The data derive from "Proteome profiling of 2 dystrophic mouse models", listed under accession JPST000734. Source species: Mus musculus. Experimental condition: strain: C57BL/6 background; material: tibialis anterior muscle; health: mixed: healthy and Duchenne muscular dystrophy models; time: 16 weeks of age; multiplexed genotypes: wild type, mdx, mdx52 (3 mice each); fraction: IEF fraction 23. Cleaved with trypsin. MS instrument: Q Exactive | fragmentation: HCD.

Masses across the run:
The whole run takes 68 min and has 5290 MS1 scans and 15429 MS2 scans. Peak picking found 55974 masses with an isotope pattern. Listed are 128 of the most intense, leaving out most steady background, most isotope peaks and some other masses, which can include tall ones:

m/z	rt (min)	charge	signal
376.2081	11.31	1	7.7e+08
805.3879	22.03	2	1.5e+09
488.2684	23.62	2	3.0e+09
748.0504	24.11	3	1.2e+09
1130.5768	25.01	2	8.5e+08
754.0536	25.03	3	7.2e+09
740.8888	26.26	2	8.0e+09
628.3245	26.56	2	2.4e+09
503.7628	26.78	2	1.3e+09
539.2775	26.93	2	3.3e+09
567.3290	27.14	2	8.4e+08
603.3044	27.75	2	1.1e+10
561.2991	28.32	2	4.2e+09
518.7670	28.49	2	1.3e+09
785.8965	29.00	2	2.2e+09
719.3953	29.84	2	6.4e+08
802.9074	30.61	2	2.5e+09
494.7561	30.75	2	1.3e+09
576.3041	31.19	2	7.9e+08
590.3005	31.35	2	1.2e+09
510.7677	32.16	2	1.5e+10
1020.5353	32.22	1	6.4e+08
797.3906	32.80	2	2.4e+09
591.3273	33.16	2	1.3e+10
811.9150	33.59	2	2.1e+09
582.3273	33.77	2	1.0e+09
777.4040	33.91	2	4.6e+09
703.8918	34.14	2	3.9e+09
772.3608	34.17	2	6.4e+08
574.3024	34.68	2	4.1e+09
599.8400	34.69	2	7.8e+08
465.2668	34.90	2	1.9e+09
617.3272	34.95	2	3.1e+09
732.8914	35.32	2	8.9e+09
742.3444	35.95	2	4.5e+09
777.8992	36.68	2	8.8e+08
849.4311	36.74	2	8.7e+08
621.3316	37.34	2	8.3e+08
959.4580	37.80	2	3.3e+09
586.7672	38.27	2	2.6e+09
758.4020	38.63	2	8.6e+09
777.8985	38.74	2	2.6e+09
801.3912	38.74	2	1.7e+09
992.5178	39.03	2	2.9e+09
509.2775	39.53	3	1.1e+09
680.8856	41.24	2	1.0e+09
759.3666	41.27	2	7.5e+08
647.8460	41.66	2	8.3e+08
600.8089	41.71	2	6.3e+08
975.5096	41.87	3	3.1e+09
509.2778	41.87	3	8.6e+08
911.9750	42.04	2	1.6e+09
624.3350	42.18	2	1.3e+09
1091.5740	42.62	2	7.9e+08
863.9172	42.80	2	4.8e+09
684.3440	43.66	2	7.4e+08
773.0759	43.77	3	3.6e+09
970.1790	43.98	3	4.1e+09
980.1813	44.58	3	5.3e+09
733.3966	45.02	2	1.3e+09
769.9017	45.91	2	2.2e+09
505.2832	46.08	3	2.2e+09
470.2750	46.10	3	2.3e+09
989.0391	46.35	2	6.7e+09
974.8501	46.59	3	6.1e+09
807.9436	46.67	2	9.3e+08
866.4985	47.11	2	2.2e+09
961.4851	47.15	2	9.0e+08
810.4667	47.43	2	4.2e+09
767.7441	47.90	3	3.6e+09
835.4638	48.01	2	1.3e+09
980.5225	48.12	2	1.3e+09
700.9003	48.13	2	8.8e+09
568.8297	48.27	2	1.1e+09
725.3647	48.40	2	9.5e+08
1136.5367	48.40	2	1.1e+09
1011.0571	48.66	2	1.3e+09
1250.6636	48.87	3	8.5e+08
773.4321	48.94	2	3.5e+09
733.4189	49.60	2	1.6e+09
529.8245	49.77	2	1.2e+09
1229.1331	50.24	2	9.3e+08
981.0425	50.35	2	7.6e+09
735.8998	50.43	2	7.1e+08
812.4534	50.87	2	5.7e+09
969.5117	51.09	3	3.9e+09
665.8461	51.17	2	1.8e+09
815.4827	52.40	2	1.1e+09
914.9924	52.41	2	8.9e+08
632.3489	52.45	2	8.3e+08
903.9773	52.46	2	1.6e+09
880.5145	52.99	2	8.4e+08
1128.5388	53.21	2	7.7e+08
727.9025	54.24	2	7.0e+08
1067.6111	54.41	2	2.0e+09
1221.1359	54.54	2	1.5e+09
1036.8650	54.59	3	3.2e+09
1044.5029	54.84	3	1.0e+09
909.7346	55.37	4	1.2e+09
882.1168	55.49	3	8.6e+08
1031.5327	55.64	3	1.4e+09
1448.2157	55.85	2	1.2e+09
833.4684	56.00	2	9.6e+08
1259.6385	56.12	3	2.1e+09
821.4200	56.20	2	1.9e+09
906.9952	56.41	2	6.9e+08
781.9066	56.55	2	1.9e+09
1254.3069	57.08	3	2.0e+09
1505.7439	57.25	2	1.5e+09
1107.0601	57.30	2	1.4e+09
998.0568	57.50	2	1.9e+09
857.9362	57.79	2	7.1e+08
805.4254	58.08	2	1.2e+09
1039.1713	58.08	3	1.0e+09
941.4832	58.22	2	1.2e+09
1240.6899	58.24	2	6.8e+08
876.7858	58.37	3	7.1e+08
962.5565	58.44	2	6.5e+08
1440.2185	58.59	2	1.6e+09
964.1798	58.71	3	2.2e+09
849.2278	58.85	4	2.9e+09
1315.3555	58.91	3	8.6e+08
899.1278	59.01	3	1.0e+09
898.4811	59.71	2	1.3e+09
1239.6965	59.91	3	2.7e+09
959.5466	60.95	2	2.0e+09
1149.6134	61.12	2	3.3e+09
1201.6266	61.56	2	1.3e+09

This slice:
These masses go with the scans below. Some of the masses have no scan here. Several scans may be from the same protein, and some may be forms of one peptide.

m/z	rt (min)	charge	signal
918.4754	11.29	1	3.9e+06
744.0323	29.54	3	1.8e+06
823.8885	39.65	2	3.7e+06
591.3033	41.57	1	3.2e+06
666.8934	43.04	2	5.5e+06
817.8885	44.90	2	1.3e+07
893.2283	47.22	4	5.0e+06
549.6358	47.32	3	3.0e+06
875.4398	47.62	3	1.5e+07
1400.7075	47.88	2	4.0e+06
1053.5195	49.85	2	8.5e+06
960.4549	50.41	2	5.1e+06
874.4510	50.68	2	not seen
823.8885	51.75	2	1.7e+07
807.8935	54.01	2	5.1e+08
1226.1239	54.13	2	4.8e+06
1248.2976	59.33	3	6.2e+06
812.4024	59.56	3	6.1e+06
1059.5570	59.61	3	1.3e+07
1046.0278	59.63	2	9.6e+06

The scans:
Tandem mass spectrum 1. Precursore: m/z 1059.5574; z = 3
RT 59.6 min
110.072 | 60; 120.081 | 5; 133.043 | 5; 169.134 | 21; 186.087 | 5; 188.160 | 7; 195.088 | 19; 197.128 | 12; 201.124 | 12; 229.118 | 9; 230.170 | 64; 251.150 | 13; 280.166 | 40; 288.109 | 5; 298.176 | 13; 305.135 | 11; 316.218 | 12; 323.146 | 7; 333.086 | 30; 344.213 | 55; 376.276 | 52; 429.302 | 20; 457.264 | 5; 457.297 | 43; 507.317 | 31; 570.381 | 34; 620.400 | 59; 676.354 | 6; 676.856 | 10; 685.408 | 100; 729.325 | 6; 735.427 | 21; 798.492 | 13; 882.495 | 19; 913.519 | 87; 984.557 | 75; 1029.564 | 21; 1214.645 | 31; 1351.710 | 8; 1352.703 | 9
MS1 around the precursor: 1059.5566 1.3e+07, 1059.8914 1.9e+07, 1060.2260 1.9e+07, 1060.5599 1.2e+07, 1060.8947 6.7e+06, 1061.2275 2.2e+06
Fragment annotation: 376.276 [y1 +K[+229.1629]], 507.317 [y2 +M], 620.400 [y3 +L], 735.427 [y4 +D], 882.495 [y5 +F], 1029.564 [y6 +F], 1214.645 [y8 +GQ], 1351.710 [y9 +H], 676.354 [y9(2+)], 344.213 [b1 +[+229.1629]-N], 457.297 [b2 +L], 570.381 [b3 +L], 685.408 [b4 +D], 798.492 [b5 +I], 913.519 [b6 +D], 984.557 [b7 +A], 316.218 [a1], 429.302 [a2], 169.134 [int PV-CO], 186.087 [int GQ], 195.088 [int HG], 197.128 [int PV], 201.124 [int VT], 229.118 [int LD], 251.150 [int IH], 280.166 [int PVT-H2O], 298.176 [int PVT], 323.146 [int HGQ], 333.086 [int C[+57.0215]GD], 110.072 [imm H], 120.081 [imm F], 133.043 [imm C(cam)], 230.170 [cleaved tag], 676.856 [y9(2+) iso1], 1352.703 [y9 iso1]
Best candidate: [+229.1629]-NLLDIDAPVTVC[+57.0215]GDIHGQFFDLMK[+229.1629] 99%
Protein: Protein phosphatase 3 catalytic subunit alpha (Ppp3ca, P63328)

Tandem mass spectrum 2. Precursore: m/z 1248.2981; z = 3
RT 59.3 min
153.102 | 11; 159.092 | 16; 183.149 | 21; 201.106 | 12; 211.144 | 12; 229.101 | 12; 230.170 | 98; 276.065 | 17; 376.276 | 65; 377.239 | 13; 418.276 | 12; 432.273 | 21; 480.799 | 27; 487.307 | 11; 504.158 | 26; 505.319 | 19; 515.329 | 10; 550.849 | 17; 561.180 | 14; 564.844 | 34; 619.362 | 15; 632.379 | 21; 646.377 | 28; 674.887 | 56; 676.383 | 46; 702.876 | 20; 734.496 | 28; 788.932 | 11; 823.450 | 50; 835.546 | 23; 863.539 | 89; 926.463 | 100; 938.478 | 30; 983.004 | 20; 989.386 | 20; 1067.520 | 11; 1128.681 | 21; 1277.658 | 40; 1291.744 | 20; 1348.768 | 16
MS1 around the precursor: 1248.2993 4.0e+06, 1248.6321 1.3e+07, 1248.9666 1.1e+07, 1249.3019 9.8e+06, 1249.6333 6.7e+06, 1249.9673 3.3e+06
Fragment annotation: 376.276 [y1 +K[+229.1629]], 505.319 [y2 +E], 619.362 [y3 +N], 676.383 [y4 +G], 823.450 [y5 +F], 938.478 [y6 +D], 1067.520 [y7 +E], 1277.658 [y9 +PL], 377.239 [b1 +[+229.1629]-F], 734.496 [b2 +K[+229.1629]], 863.539 [b3 +E], 432.273 [b3(2+)], 480.799 [b4(2+) +P], 1128.681 [b6 +PA], 564.844 [b6(2+)], 1291.744 [b7 +Y], 646.377 [b7(2+)], 1348.768 [b8 +G], 674.887 [b8(2+)], 788.932 [b10(2+) +PM], 926.463 [b12(2+) +C[+57.0215]D], 983.004 [b13(2+) +I], 487.307 [y2-H2O], 835.546 [a3], 183.149 [int PL-CO], 201.106 [int PM-CO], 211.144 [int PL], 229.101 [int PM], 276.065 [int C[+57.0215]D], 504.158 [int PMC[+57.0215]D], 159.092 [imm W], 230.170 [cleaved tag]
Best candidate: [+229.1629]-FK[+229.1629]EPPAYGPMC[+57.0215]DILWSDPLEDFGNEK[+229.1629] 99%
Protein: Protein phosphatase 3 catalytic subunit alpha (Ppp3ca, P63328)

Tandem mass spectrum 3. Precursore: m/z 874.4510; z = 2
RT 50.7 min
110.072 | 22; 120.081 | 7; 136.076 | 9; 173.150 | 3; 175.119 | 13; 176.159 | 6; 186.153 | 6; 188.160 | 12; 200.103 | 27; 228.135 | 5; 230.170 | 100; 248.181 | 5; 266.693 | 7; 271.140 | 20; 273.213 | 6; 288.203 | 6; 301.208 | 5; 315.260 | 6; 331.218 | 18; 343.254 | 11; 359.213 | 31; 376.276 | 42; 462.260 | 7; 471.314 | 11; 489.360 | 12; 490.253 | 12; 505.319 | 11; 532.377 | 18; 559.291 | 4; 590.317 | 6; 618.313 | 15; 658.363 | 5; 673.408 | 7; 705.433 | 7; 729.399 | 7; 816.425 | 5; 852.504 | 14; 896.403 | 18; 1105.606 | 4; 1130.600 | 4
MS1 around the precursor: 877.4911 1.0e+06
Fragment annotation: 376.276 [y1 +K[+229.1629]], 505.319 [y2 +E], 705.433 [y4 +SL], 852.504 [y5 +F], 1130.600 [y7 +YD], 359.213 [b1 +[+229.1629]-E], 490.253 [b2 +M], 618.313 [b3 +Q], 896.403 [b5 +YD], 331.218 [a1], 462.260 [a2], 590.317 [a3], 120.081 [imm F], 136.076 [imm Y], 230.170 [cleaved tag]
Best candidate: [+229.1629]-EMQYDFSLEK[+229.1629] 99%
Protein: Ubiquitin-associated protein 1 (Ubap1, Q8BH48)

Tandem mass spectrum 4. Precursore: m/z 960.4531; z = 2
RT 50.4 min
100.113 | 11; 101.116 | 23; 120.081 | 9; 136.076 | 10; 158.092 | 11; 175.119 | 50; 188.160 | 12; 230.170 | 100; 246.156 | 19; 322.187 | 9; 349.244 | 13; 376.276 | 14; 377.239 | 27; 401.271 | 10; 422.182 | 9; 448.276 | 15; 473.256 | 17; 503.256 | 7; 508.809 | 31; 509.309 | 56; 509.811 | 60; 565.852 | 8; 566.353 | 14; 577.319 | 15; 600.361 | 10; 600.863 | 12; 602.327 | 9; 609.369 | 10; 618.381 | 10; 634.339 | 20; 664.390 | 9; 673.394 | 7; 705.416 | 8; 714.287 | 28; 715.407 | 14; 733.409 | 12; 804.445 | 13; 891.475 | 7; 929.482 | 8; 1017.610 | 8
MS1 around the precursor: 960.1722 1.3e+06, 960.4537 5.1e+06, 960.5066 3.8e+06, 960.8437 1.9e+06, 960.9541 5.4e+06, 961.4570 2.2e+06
Fragment annotation: 175.119 [y1 +R], 422.182 [y3 +C[+57.0215]S], 714.287 [y5 +YE], 377.239 [b1 +[+229.1629]-F], 448.276 [b2 +A], 577.319 [b3 +E], 634.339 [b4 +G], 733.409 [b5 +V], 804.445 [b6 +A], 891.475 [b7 +S], 158.092 [y1-NH3], 349.244 [a1], 705.416 [a5], 120.081 [imm F], 136.076 [imm Y], 230.170 [cleaved tag]
Best candidate: [+229.1629]-FAEGVASLSDYEC[+57.0215]SR 99%
Protein: T-complex protein 11-like protein 2 (Tcp11l2, Q8K1H7)

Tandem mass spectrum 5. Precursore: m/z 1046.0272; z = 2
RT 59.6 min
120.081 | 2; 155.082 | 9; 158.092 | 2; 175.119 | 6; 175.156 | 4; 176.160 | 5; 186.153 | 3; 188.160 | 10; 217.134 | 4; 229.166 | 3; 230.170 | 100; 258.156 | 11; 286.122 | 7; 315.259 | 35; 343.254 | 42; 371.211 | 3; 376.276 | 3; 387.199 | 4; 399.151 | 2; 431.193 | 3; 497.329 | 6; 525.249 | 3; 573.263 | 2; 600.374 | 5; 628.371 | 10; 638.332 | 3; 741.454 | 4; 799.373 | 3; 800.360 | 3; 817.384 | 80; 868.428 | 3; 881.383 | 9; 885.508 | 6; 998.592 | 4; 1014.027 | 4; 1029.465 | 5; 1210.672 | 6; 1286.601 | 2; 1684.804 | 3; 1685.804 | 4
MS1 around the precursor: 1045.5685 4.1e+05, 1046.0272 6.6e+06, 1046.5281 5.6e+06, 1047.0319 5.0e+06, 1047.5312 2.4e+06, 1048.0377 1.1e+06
Fragment annotation: 175.119 [y1 +R], 881.383 [y7], 343.254 [b1 +[+229.1629]-L], 497.329 [b3 +PG], 628.371 [b4 +M], 741.454 [b5 +I], 885.508 [b7 +GS], 998.592 [b8 +L], 1210.672 [b10 +PD], 158.092 [y1-NH3], 258.156 [y2-CH4SO], 387.199 [y3-CH4SO], 573.263 [y5-CH4SO], 817.384 [y7-CH4SO], 1029.465 [y9-CH4SO], 1286.601 [y12-CH4SO], 1684.804 [y16-CH4SO], 315.259 [a1], 600.374 [a4], 1014.027 [precursor-CH4SO(2+)], 155.082 [int PG], 286.122 [int PGM], 431.193 [int PFGE], 120.081 [imm F], 230.170 [cleaved tag], 1685.804 [y16-CH4SO iso1]
Best candidate: [+229.1629]-LPGMIGSLPDPFGEEM[+15.9949]R 99%
Protein: Acid ceramidase (Asah1, Q9WV54)

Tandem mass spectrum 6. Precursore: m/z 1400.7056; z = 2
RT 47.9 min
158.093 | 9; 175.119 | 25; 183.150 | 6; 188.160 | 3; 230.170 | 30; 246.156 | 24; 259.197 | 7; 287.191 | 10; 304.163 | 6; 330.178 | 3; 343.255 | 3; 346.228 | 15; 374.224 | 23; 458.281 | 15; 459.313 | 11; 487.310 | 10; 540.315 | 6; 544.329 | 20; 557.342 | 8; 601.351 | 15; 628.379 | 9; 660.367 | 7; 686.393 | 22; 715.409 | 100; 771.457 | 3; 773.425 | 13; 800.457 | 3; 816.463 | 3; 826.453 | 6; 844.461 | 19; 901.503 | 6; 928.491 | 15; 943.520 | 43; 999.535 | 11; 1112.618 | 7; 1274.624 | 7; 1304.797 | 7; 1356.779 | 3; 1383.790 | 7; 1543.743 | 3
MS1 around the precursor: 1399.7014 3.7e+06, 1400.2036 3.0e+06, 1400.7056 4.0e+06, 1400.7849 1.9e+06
Fragment annotation: 175.119 [y1 +R], 246.156 [y2 +A], 660.367 [y6], 1274.624 [y12], 287.191 [b1 +[+229.1629]-G], 374.224 [b2 +S], 487.310 [b3 +L], 544.329 [b4 +G], 601.351 [b5 +G], 928.491 [b8 +PTE], 999.535 [b9 +A], 1112.618 [b10 +L], 158.093 [y1-NH3], 259.197 [a1], 346.228 [a2], 459.313 [a3], 230.170 [cleaved tag]
Best candidate: [+229.1629]-GSLGGPTEALGSPGNPEGTTEATLEAR with an M+2 precursor 85%; else anything else 15%
Protein: Paxillin (Pxn, A0A1D5RMM8)

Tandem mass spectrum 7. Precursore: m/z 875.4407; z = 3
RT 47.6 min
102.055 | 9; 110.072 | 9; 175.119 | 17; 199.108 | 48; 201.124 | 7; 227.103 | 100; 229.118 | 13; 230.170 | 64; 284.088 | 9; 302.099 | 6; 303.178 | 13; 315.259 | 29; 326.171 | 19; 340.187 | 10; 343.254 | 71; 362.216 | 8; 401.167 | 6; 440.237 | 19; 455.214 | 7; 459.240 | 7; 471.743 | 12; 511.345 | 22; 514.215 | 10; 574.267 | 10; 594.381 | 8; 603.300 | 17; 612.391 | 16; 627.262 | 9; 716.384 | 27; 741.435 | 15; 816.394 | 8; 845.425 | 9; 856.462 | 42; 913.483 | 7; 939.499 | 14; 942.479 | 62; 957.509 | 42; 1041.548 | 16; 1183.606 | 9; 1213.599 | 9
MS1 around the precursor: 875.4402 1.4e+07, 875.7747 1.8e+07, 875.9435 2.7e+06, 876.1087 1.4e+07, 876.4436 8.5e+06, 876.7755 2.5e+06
Fragment annotation: 175.119 [y1 +R], 303.178 [y2 +Q], 440.237 [y3 +H], 603.300 [y4 +Y], 716.384 [y5 +L], 845.425 [y6 +E], 942.479 [y7 +P], 471.743 [y7(2+)], 1041.548 [y8 +V], 1213.599 [y10 +GD], 343.254 [b1 +[+229.1629]-I], 511.345 [b3 +PA], 612.391 [b4 +T], 741.435 [b5 +E], 856.462 [b6 +D], 957.509 [b7 +T], 1183.606 [b9 +PE], 594.381 [b4-H2O], 939.499 [b7-H2O], 315.259 [a1], 199.108 [int TP], 201.124 [int EV-CO], 227.103 [int PE], 229.118 [int EV], 284.088 [int EGD-H2O], 302.099 [int EGD], 326.171 [int PEV], 340.187 [int PEL], 401.167 [int VEGD], 455.214 [int PEVE], 514.215 [int PATED], 627.262 [int PEVEGD], 102.055 [imm E], 110.072 [imm H], 230.170 [cleaved tag]
Best candidate: [+229.1629]-IPATEDTPEVEGDVPELYHQR 99%
Protein: KIF-binding protein (Kifbp, Q6ZPU9)

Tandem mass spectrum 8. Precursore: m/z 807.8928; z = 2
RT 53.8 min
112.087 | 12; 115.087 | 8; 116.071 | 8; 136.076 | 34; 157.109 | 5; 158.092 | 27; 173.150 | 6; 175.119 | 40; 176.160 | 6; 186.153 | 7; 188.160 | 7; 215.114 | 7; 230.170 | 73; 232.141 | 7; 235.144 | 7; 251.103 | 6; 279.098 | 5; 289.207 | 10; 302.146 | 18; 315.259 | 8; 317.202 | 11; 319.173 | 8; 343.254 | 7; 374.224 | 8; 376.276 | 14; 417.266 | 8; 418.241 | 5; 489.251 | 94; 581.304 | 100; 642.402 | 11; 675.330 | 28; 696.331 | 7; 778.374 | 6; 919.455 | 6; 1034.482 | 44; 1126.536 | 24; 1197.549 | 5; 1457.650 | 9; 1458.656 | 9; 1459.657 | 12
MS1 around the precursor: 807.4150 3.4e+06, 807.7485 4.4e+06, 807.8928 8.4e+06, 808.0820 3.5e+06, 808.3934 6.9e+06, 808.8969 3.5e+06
Fragment annotation: 175.119 [y1 +R], 232.141 [y2 +G], 319.173 [y3 +S], 418.241 [y4 +V], 581.304 [y5 +Y], 696.331 [y6 +D], 1126.536 [y9 +WMI], 317.202 [b1 +[+229.1629]-S], 374.224 [b2 +G], 489.251 [b3 +D], 675.330 [b4 +W], 919.455 [b6 +MI], 1034.482 [b7 +D], 1197.549 [b8 +Y], 157.109 [y1-H2O], 158.092 [y1-NH3], 215.114 [y2-NH3], 302.146 [y3-NH3], 289.207 [a1], 251.103 [int DY-CO], 279.098 [int DY], 112.087 [imm R-NH3], 136.076 [imm Y], 230.170 [cleaved tag]
Best candidate: [+229.1629]-SGDWMIDYVSGR 99%
Protein: Glycogen debranching enzyme (Agl, F8VPN4)

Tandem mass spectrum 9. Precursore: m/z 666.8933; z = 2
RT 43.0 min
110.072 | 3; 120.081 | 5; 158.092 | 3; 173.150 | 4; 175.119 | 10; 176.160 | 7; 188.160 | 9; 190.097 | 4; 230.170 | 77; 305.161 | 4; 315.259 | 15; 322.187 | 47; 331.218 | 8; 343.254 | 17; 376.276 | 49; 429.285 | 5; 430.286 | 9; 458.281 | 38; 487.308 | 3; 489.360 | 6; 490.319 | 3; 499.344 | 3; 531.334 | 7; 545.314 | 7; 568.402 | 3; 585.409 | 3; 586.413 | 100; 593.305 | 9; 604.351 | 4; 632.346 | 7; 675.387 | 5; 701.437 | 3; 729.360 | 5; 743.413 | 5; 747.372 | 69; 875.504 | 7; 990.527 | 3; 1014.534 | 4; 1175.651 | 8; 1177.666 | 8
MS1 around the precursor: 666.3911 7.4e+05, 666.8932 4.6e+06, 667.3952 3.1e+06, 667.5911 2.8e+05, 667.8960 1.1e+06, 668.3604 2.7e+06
Fragment annotation: 376.276 [y1 +K[+229.1629]], 489.360 [y2 +L], 586.413 [y3 +P], 701.437 [y4 +D], 875.504 [y6 +SS], 990.527 [y7 +D], 343.254 [b1 +[+229.1629]-L], 458.281 [b2 +D], 545.314 [b3 +S], 632.346 [b4 +S], 747.372 [b5 +D], 568.402 [y3-H2O], 729.360 [b5-H2O], 315.259 [a1], 430.286 [a2], 604.351 [a4], 230.170 [cleaved tag]
Best candidate: [+229.1629]-LDSSDPLK[+229.1629] 99%
Protein: Epidermal growth factor receptor substrate 15 (Eps15, P42567)

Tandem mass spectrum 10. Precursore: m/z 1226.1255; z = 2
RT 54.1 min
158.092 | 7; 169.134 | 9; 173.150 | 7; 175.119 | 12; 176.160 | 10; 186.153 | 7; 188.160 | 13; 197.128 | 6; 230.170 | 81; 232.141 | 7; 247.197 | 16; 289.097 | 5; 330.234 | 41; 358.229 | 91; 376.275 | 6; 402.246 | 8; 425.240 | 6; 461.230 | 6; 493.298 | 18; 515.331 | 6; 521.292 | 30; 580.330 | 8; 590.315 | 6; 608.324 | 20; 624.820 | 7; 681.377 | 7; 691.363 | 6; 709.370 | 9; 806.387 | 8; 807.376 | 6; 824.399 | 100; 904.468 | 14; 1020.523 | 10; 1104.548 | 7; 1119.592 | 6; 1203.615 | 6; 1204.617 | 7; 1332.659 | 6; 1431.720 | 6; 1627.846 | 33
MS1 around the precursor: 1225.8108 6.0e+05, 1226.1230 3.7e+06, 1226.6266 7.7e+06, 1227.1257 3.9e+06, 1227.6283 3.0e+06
Fragment annotation: 175.119 [y1 +R], 232.141 [y2 +G], 402.246 [y4 +AV], 515.331 [y5 +L], 904.468 [y8 +TC[+57.0215]Q], 1104.548 [y10 +AE], 1203.615 [y11 +V], 1332.659 [y12 +E], 1431.720 [y13 +V], 1627.846 [y15 +PV], 358.229 [b1 +[+229.1629]-Q], 521.292 [b2 +Y], 608.324 [b3 +S], 709.370 [b4 +T], 824.399 [b5 +D], 1020.523 [b7 +PV], 1119.592 [b8 +V], 158.092 [y1-NH3], 590.315 [b3-H2O], 691.363 [b4-H2O], 806.387 [b5-H2O], 807.376 [b5-NH3], 330.234 [a1], 493.298 [a2], 580.330 [a3], 681.377 [a4], 169.134 [int PV-CO], 197.128 [int PV], 289.097 [int C[+57.0215]Q], 425.240 [int PVVE], 230.170 [cleaved tag], 1204.617 [y11 iso1]
Best candidate: [+229.1629]-QYSTDPVVEVAETC[+57.0215]QLAVGR 99%
Protein: Deoxyhypusine hydroxylase (Dohh, Q99LN9)

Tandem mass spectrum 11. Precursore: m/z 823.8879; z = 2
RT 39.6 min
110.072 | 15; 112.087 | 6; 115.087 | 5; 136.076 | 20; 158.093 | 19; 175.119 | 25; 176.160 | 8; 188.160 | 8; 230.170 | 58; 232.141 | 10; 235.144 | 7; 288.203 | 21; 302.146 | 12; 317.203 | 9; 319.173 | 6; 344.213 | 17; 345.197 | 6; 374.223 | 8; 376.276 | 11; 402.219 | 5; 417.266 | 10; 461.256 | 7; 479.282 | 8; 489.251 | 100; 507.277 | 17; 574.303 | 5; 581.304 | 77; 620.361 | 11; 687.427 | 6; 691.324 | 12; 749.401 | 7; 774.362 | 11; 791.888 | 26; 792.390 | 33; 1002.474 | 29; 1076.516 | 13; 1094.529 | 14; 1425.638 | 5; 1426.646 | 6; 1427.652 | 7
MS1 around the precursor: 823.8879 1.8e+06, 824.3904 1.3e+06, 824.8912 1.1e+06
Relative to scan 8, this peptide measures about 31.99 Da heavier. The peaks in common include that scan's b1, b2, b3, y1, y2, y3 and y5.
Fragment annotation: 175.119 [y1 +R], 232.141 [y2 +G], 319.173 [y3 +S], 581.304 [y5 +YV], 317.203 [b1 +[+229.1629]-S], 374.223 [b2 +G], 489.251 [b3 +D], 691.324 [b4 +W[+15.9949]], 158.093 [y1-NH3], 302.146 [y3-NH3], 792.390 [y7-NH3], 1094.529 [y9-CH4SO], 774.362 [b5-CH4SO], 1002.474 [b7-CH4SO], 461.256 [a3], 791.888 [precursor-CH4SO(2+)], 112.087 [imm R-NH3], 136.076 [imm Y], 230.170 [cleaved tag]
Best candidate: [+229.1629]-SGDW[+15.9949]M[+15.9949]IDYVSGR 90%
Protein: Glycogen debranching enzyme (Agl, F8VPN4)

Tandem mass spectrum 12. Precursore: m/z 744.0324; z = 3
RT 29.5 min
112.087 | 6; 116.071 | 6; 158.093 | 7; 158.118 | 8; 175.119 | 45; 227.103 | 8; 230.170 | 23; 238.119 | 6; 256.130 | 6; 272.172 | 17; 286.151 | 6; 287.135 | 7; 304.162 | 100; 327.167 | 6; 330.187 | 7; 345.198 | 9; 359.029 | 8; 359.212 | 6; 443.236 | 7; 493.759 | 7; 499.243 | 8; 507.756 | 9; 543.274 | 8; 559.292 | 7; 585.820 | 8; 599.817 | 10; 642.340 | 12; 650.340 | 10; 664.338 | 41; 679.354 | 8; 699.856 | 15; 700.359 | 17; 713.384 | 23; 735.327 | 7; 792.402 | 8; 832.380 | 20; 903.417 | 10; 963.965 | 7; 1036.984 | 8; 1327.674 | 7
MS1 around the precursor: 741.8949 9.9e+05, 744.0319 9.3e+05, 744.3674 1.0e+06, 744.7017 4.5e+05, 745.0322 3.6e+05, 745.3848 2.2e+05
Fragment annotation: 175.119 [y1 +R], 304.162 [y2 +E], 735.327 [y7], 832.380 [y8 +P], 903.417 [y9 +A], 359.212 [b1 +[+229.1629]-E], 330.187 [b4(2+) +GSR], 443.236 [b6(2+) +PE], 507.756 [b7(2+) +E], 543.274 [b8(2+) +A], 599.817 [b9(2+) +L], 1327.674 [b10 +E], 664.338 [b10(2+)], 699.856 [b11(2+) +A], 963.965 [b17(2+)], 158.093 [y1-NH3], 286.151 [y2-H2O], 287.135 [y2-NH3], 642.340 [b4-NH3], 499.243 [b7-NH3(2+)], 227.103 [int PE], 238.119 [int APS-H2O], 256.130 [int APS], 327.167 [int APSA], 112.087 [imm R-NH3], 230.170 [cleaved tag], 700.359 [b11(2+) iso1]
Best candidate: [+229.1629]-EGSRPEEALEAPSAASDER 99%
Protein: PAXIP1-associated glutamate-rich protein 1A (Pagr1a, Q99L02)

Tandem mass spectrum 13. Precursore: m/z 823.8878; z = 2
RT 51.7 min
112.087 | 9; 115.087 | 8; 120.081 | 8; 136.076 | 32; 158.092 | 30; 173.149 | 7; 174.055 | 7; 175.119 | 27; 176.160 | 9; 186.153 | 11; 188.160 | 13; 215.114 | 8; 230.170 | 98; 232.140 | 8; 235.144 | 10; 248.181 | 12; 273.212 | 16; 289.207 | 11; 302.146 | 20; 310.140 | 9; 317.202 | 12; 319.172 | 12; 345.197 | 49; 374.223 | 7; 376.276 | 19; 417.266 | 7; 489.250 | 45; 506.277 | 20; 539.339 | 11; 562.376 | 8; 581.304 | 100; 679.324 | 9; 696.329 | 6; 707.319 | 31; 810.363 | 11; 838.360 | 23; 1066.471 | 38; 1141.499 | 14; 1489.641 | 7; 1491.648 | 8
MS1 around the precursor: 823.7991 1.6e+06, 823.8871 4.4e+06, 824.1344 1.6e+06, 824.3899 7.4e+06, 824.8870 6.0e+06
Relative to scan 8, this peptide measures about 31.99 Da heavier. Recurring here: that scan's b1, b2, b3, y1, y2, y3, y5 and y6. Shifted by that mass: that scan's b4 to 707.319, b7 to 1066.471.
Fragment annotation: 175.119 [y1 +R], 232.140 [y2 +G], 319.172 [y3 +S], 581.304 [y5 +YV], 696.329 [y6 +D], 317.202 [b1 +[+229.1629]-S], 374.223 [b2 +G], 489.250 [b3 +D], 707.319 [b4 +W[+31.9898]], 838.360 [b5 +M], 1066.471 [b7 +ID], 158.092 [y1-NH3], 215.114 [y2-NH3], 302.146 [y3-NH3], 1141.499 [y9-NH3], 289.207 [a1], 679.324 [a4], 810.363 [a5], 112.087 [imm R-NH3], 136.076 [imm Y], 230.170 [cleaved tag]
Best candidate: [+229.1629]-SGDW[+31.9898]MIDYVSGR 90%
Protein: Glycogen debranching enzyme (Agl, F8VPN4)

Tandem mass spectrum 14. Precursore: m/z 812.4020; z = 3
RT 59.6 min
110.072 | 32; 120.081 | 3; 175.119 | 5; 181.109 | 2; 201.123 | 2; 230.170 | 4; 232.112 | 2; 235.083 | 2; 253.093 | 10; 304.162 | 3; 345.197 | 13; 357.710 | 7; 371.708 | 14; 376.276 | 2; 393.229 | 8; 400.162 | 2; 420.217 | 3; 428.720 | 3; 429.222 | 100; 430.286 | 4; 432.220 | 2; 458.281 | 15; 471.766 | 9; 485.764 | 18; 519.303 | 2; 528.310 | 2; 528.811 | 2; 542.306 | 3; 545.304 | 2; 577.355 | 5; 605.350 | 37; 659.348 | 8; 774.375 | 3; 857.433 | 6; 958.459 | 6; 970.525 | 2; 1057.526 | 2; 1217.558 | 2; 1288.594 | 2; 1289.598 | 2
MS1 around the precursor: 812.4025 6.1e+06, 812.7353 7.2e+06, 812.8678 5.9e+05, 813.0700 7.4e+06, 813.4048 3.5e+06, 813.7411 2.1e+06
Fragment annotation: 175.119 [y1 +R], 304.162 [y2 +E], 432.220 [y3 +Q], 545.304 [y4 +L], 659.348 [y5 +N], 774.375 [y6 +D], 345.197 [b1 +[+229.1629]-D], 458.281 [b2 +I], 605.350 [b3 +F], 371.708 [b4(2+) +H], 857.433 [b5 +D], 429.222 [b5(2+)], 970.525 [b6 +L], 485.764 [b6(2+)], 542.306 [b7(2+) +I], 958.459 [y8-CH4SO], 1217.558 [y10-CH4SO], 1288.594 [y11-CH4SO], 420.217 [b5-H2O(2+)], 1057.526 [b16-H2O(2+)], 430.286 [a2], 577.355 [a3], 201.123 [int VT], 253.093 [int HD], 400.162 [int FHD], 110.072 [imm H], 120.081 [imm F], 230.170 [cleaved tag], 1289.598 [y11-CH4SO iso1]
Best candidate: [+229.1629]-DIFHDLIAC[+57.0215]VTM[+15.9949]DNLQER 99%
Protein: SLIT-ROBO Rho GTPase-activating protein 2 (Srgap2, Q91Z67)

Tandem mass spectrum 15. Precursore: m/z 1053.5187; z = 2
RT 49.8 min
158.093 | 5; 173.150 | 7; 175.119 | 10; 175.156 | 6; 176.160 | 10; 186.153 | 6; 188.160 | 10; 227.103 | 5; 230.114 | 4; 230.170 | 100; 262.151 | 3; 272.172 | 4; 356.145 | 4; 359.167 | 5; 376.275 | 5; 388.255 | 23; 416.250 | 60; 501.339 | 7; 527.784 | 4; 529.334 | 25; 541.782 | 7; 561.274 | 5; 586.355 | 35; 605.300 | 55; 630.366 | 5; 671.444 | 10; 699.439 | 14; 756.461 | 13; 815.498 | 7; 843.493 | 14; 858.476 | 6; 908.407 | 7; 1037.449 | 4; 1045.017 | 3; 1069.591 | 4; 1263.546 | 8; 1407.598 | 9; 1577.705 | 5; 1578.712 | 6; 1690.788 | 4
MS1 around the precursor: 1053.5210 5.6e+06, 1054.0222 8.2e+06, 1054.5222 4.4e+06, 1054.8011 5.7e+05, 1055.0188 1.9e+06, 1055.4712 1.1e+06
Fragment annotation: 175.119 [y1 +R], 262.151 [y2 +S], 605.300 [y5 +TQN], 908.407 [y8 +TSD], 1037.449 [y9 +E], 1263.546 [y11 +PE], 1407.598 [y13 +GS], 1577.705 [y15 +GL], 1690.788 [y16 +L], 416.250 [b1 +[+229.1629]-W], 529.334 [b2 +L], 586.355 [b3 +G], 699.439 [b4 +L], 756.461 [b5 +G], 843.493 [b6 +S], 1069.591 [b8 +PE], 158.093 [y1-NH3], 359.167 [y3-NH3], 388.255 [a1], 501.339 [a2], 671.444 [a4], 815.498 [a6], 227.103 [int PE], 230.114 [int TQ], 356.145 [int PEE], 230.170 [cleaved tag], 1578.712 [y15 iso1]
Best candidate: [+229.1629]-WLGLGSPEETSDTQNSR 99%
Protein: Paxillin (Pxn, A0A1D5RMM8)

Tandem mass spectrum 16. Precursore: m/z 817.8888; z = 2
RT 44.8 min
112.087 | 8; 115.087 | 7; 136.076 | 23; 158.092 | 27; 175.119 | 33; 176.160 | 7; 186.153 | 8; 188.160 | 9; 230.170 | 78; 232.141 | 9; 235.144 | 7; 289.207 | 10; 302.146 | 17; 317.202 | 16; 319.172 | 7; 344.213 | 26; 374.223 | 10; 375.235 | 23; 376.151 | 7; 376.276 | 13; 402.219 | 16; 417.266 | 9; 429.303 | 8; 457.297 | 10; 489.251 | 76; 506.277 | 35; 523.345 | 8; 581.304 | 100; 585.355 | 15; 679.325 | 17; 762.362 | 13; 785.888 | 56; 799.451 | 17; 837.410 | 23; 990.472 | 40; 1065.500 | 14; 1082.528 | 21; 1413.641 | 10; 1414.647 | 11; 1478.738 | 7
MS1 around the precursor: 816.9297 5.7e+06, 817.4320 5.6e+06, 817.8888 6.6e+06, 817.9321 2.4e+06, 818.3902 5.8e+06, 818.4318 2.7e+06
Against scan 11, this peptide measures about 12.00 Da lighter. Shared peaks include that scan's b1, b2, b3, y1, y2, y3 and y5. Shifted by that mass: that scan's b4 to 679.325.
Fragment annotation: 175.119 [y1 +R], 232.141 [y2 +G], 319.172 [y3 +S], 581.304 [y5 +YV], 317.202 [b1 +[+229.1629]-S], 374.223 [b2 +G], 489.251 [b3 +D], 679.325 [b4 +W[+3.9949]], 158.092 [y1-NH3], 302.146 [y3-NH3], 1082.528 [y9-CH4SO], 762.362 [b5-CH4SO], 990.472 [b7-CH4SO], 289.207 [a1], 785.888 [precursor-CH4SO(2+)], 376.151 [int M[+15.9949]ID], 112.087 [imm R-NH3], 136.076 [imm Y], 230.170 [cleaved tag]
Best candidate: [+229.1629]-SGDW[+3.9949]M[+15.9949]IDYVSGR 90%
Protein: Glycogen debranching enzyme (Agl, F8VPN4)

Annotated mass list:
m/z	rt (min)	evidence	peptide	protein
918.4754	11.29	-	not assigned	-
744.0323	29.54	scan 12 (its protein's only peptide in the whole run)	[+229.1629]-EGSRPEEALEAPSAASDER	Pagr1a (rests on one peptide)
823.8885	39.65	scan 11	[+229.1629]-SGDW[+15.9949]M[+15.9949]IDYVSGR	Agl
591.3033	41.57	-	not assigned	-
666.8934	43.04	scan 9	[+229.1629]-LDSSDPLK[+229.1629]	Eps15
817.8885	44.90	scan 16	[+229.1629]-SGDW[+3.9949]M[+15.9949]IDYVSGR	Agl
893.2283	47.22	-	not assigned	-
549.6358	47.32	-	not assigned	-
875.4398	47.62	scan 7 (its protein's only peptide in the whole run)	[+229.1629]-IPATEDTPEVEGDVPELYHQR	Kifbp (rests on one peptide)
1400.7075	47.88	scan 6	[+229.1629]-GSLGGPTEALGSPGNPEGTTEATLEAR with an M+2 precursor	Pxn
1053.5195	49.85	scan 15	[+229.1629]-WLGLGSPEETSDTQNSR	Pxn
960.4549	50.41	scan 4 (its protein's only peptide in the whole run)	[+229.1629]-FAEGVASLSDYEC[+57.0215]SR	Tcp11l2 (rests on one peptide)
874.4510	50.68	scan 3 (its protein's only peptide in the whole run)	[+229.1629]-EMQYDFSLEK[+229.1629]	Ubap1 (rests on one peptide)
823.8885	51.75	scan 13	[+229.1629]-SGDW[+31.9898]MIDYVSGR	Agl
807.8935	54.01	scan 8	[+229.1629]-SGDWMIDYVSGR	Agl
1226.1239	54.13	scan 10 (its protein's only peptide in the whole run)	[+229.1629]-QYSTDPVVEVAETC[+57.0215]QLAVGR	Dohh (rests on one peptide)
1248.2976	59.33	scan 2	[+229.1629]-FK[+229.1629]EPPAYGPMC[+57.0215]DILWSDPLEDFGNEK[+229.1629]	Ppp3ca
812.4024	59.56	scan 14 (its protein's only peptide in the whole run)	[+229.1629]-DIFHDLIAC[+57.0215]VTM[+15.9949]DNLQER	Srgap2 (rests on one peptide)
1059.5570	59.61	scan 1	[+229.1629]-NLLDIDAPVTVC[+57.0215]GDIHGQFFDLMK[+229.1629]	Ppp3ca
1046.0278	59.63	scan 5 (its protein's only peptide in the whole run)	[+229.1629]-LPGMIGSLPDPFGEEM[+15.9949]R	Asah1 (rests on one peptide)

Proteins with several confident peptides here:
- Scans 1 and 2: 2 peptides of Protein phosphatase 3 catalytic subunit alpha (Ppp3ca, P63328). These scans cover residues 77-100 and 218-243 of its 521 residues.
- Scans 6 and 15: 2 peptides of Paxillin (Pxn, A0A1D5RMM8). These scans cover residues 339-355 and 502-528 of its 1062 residues.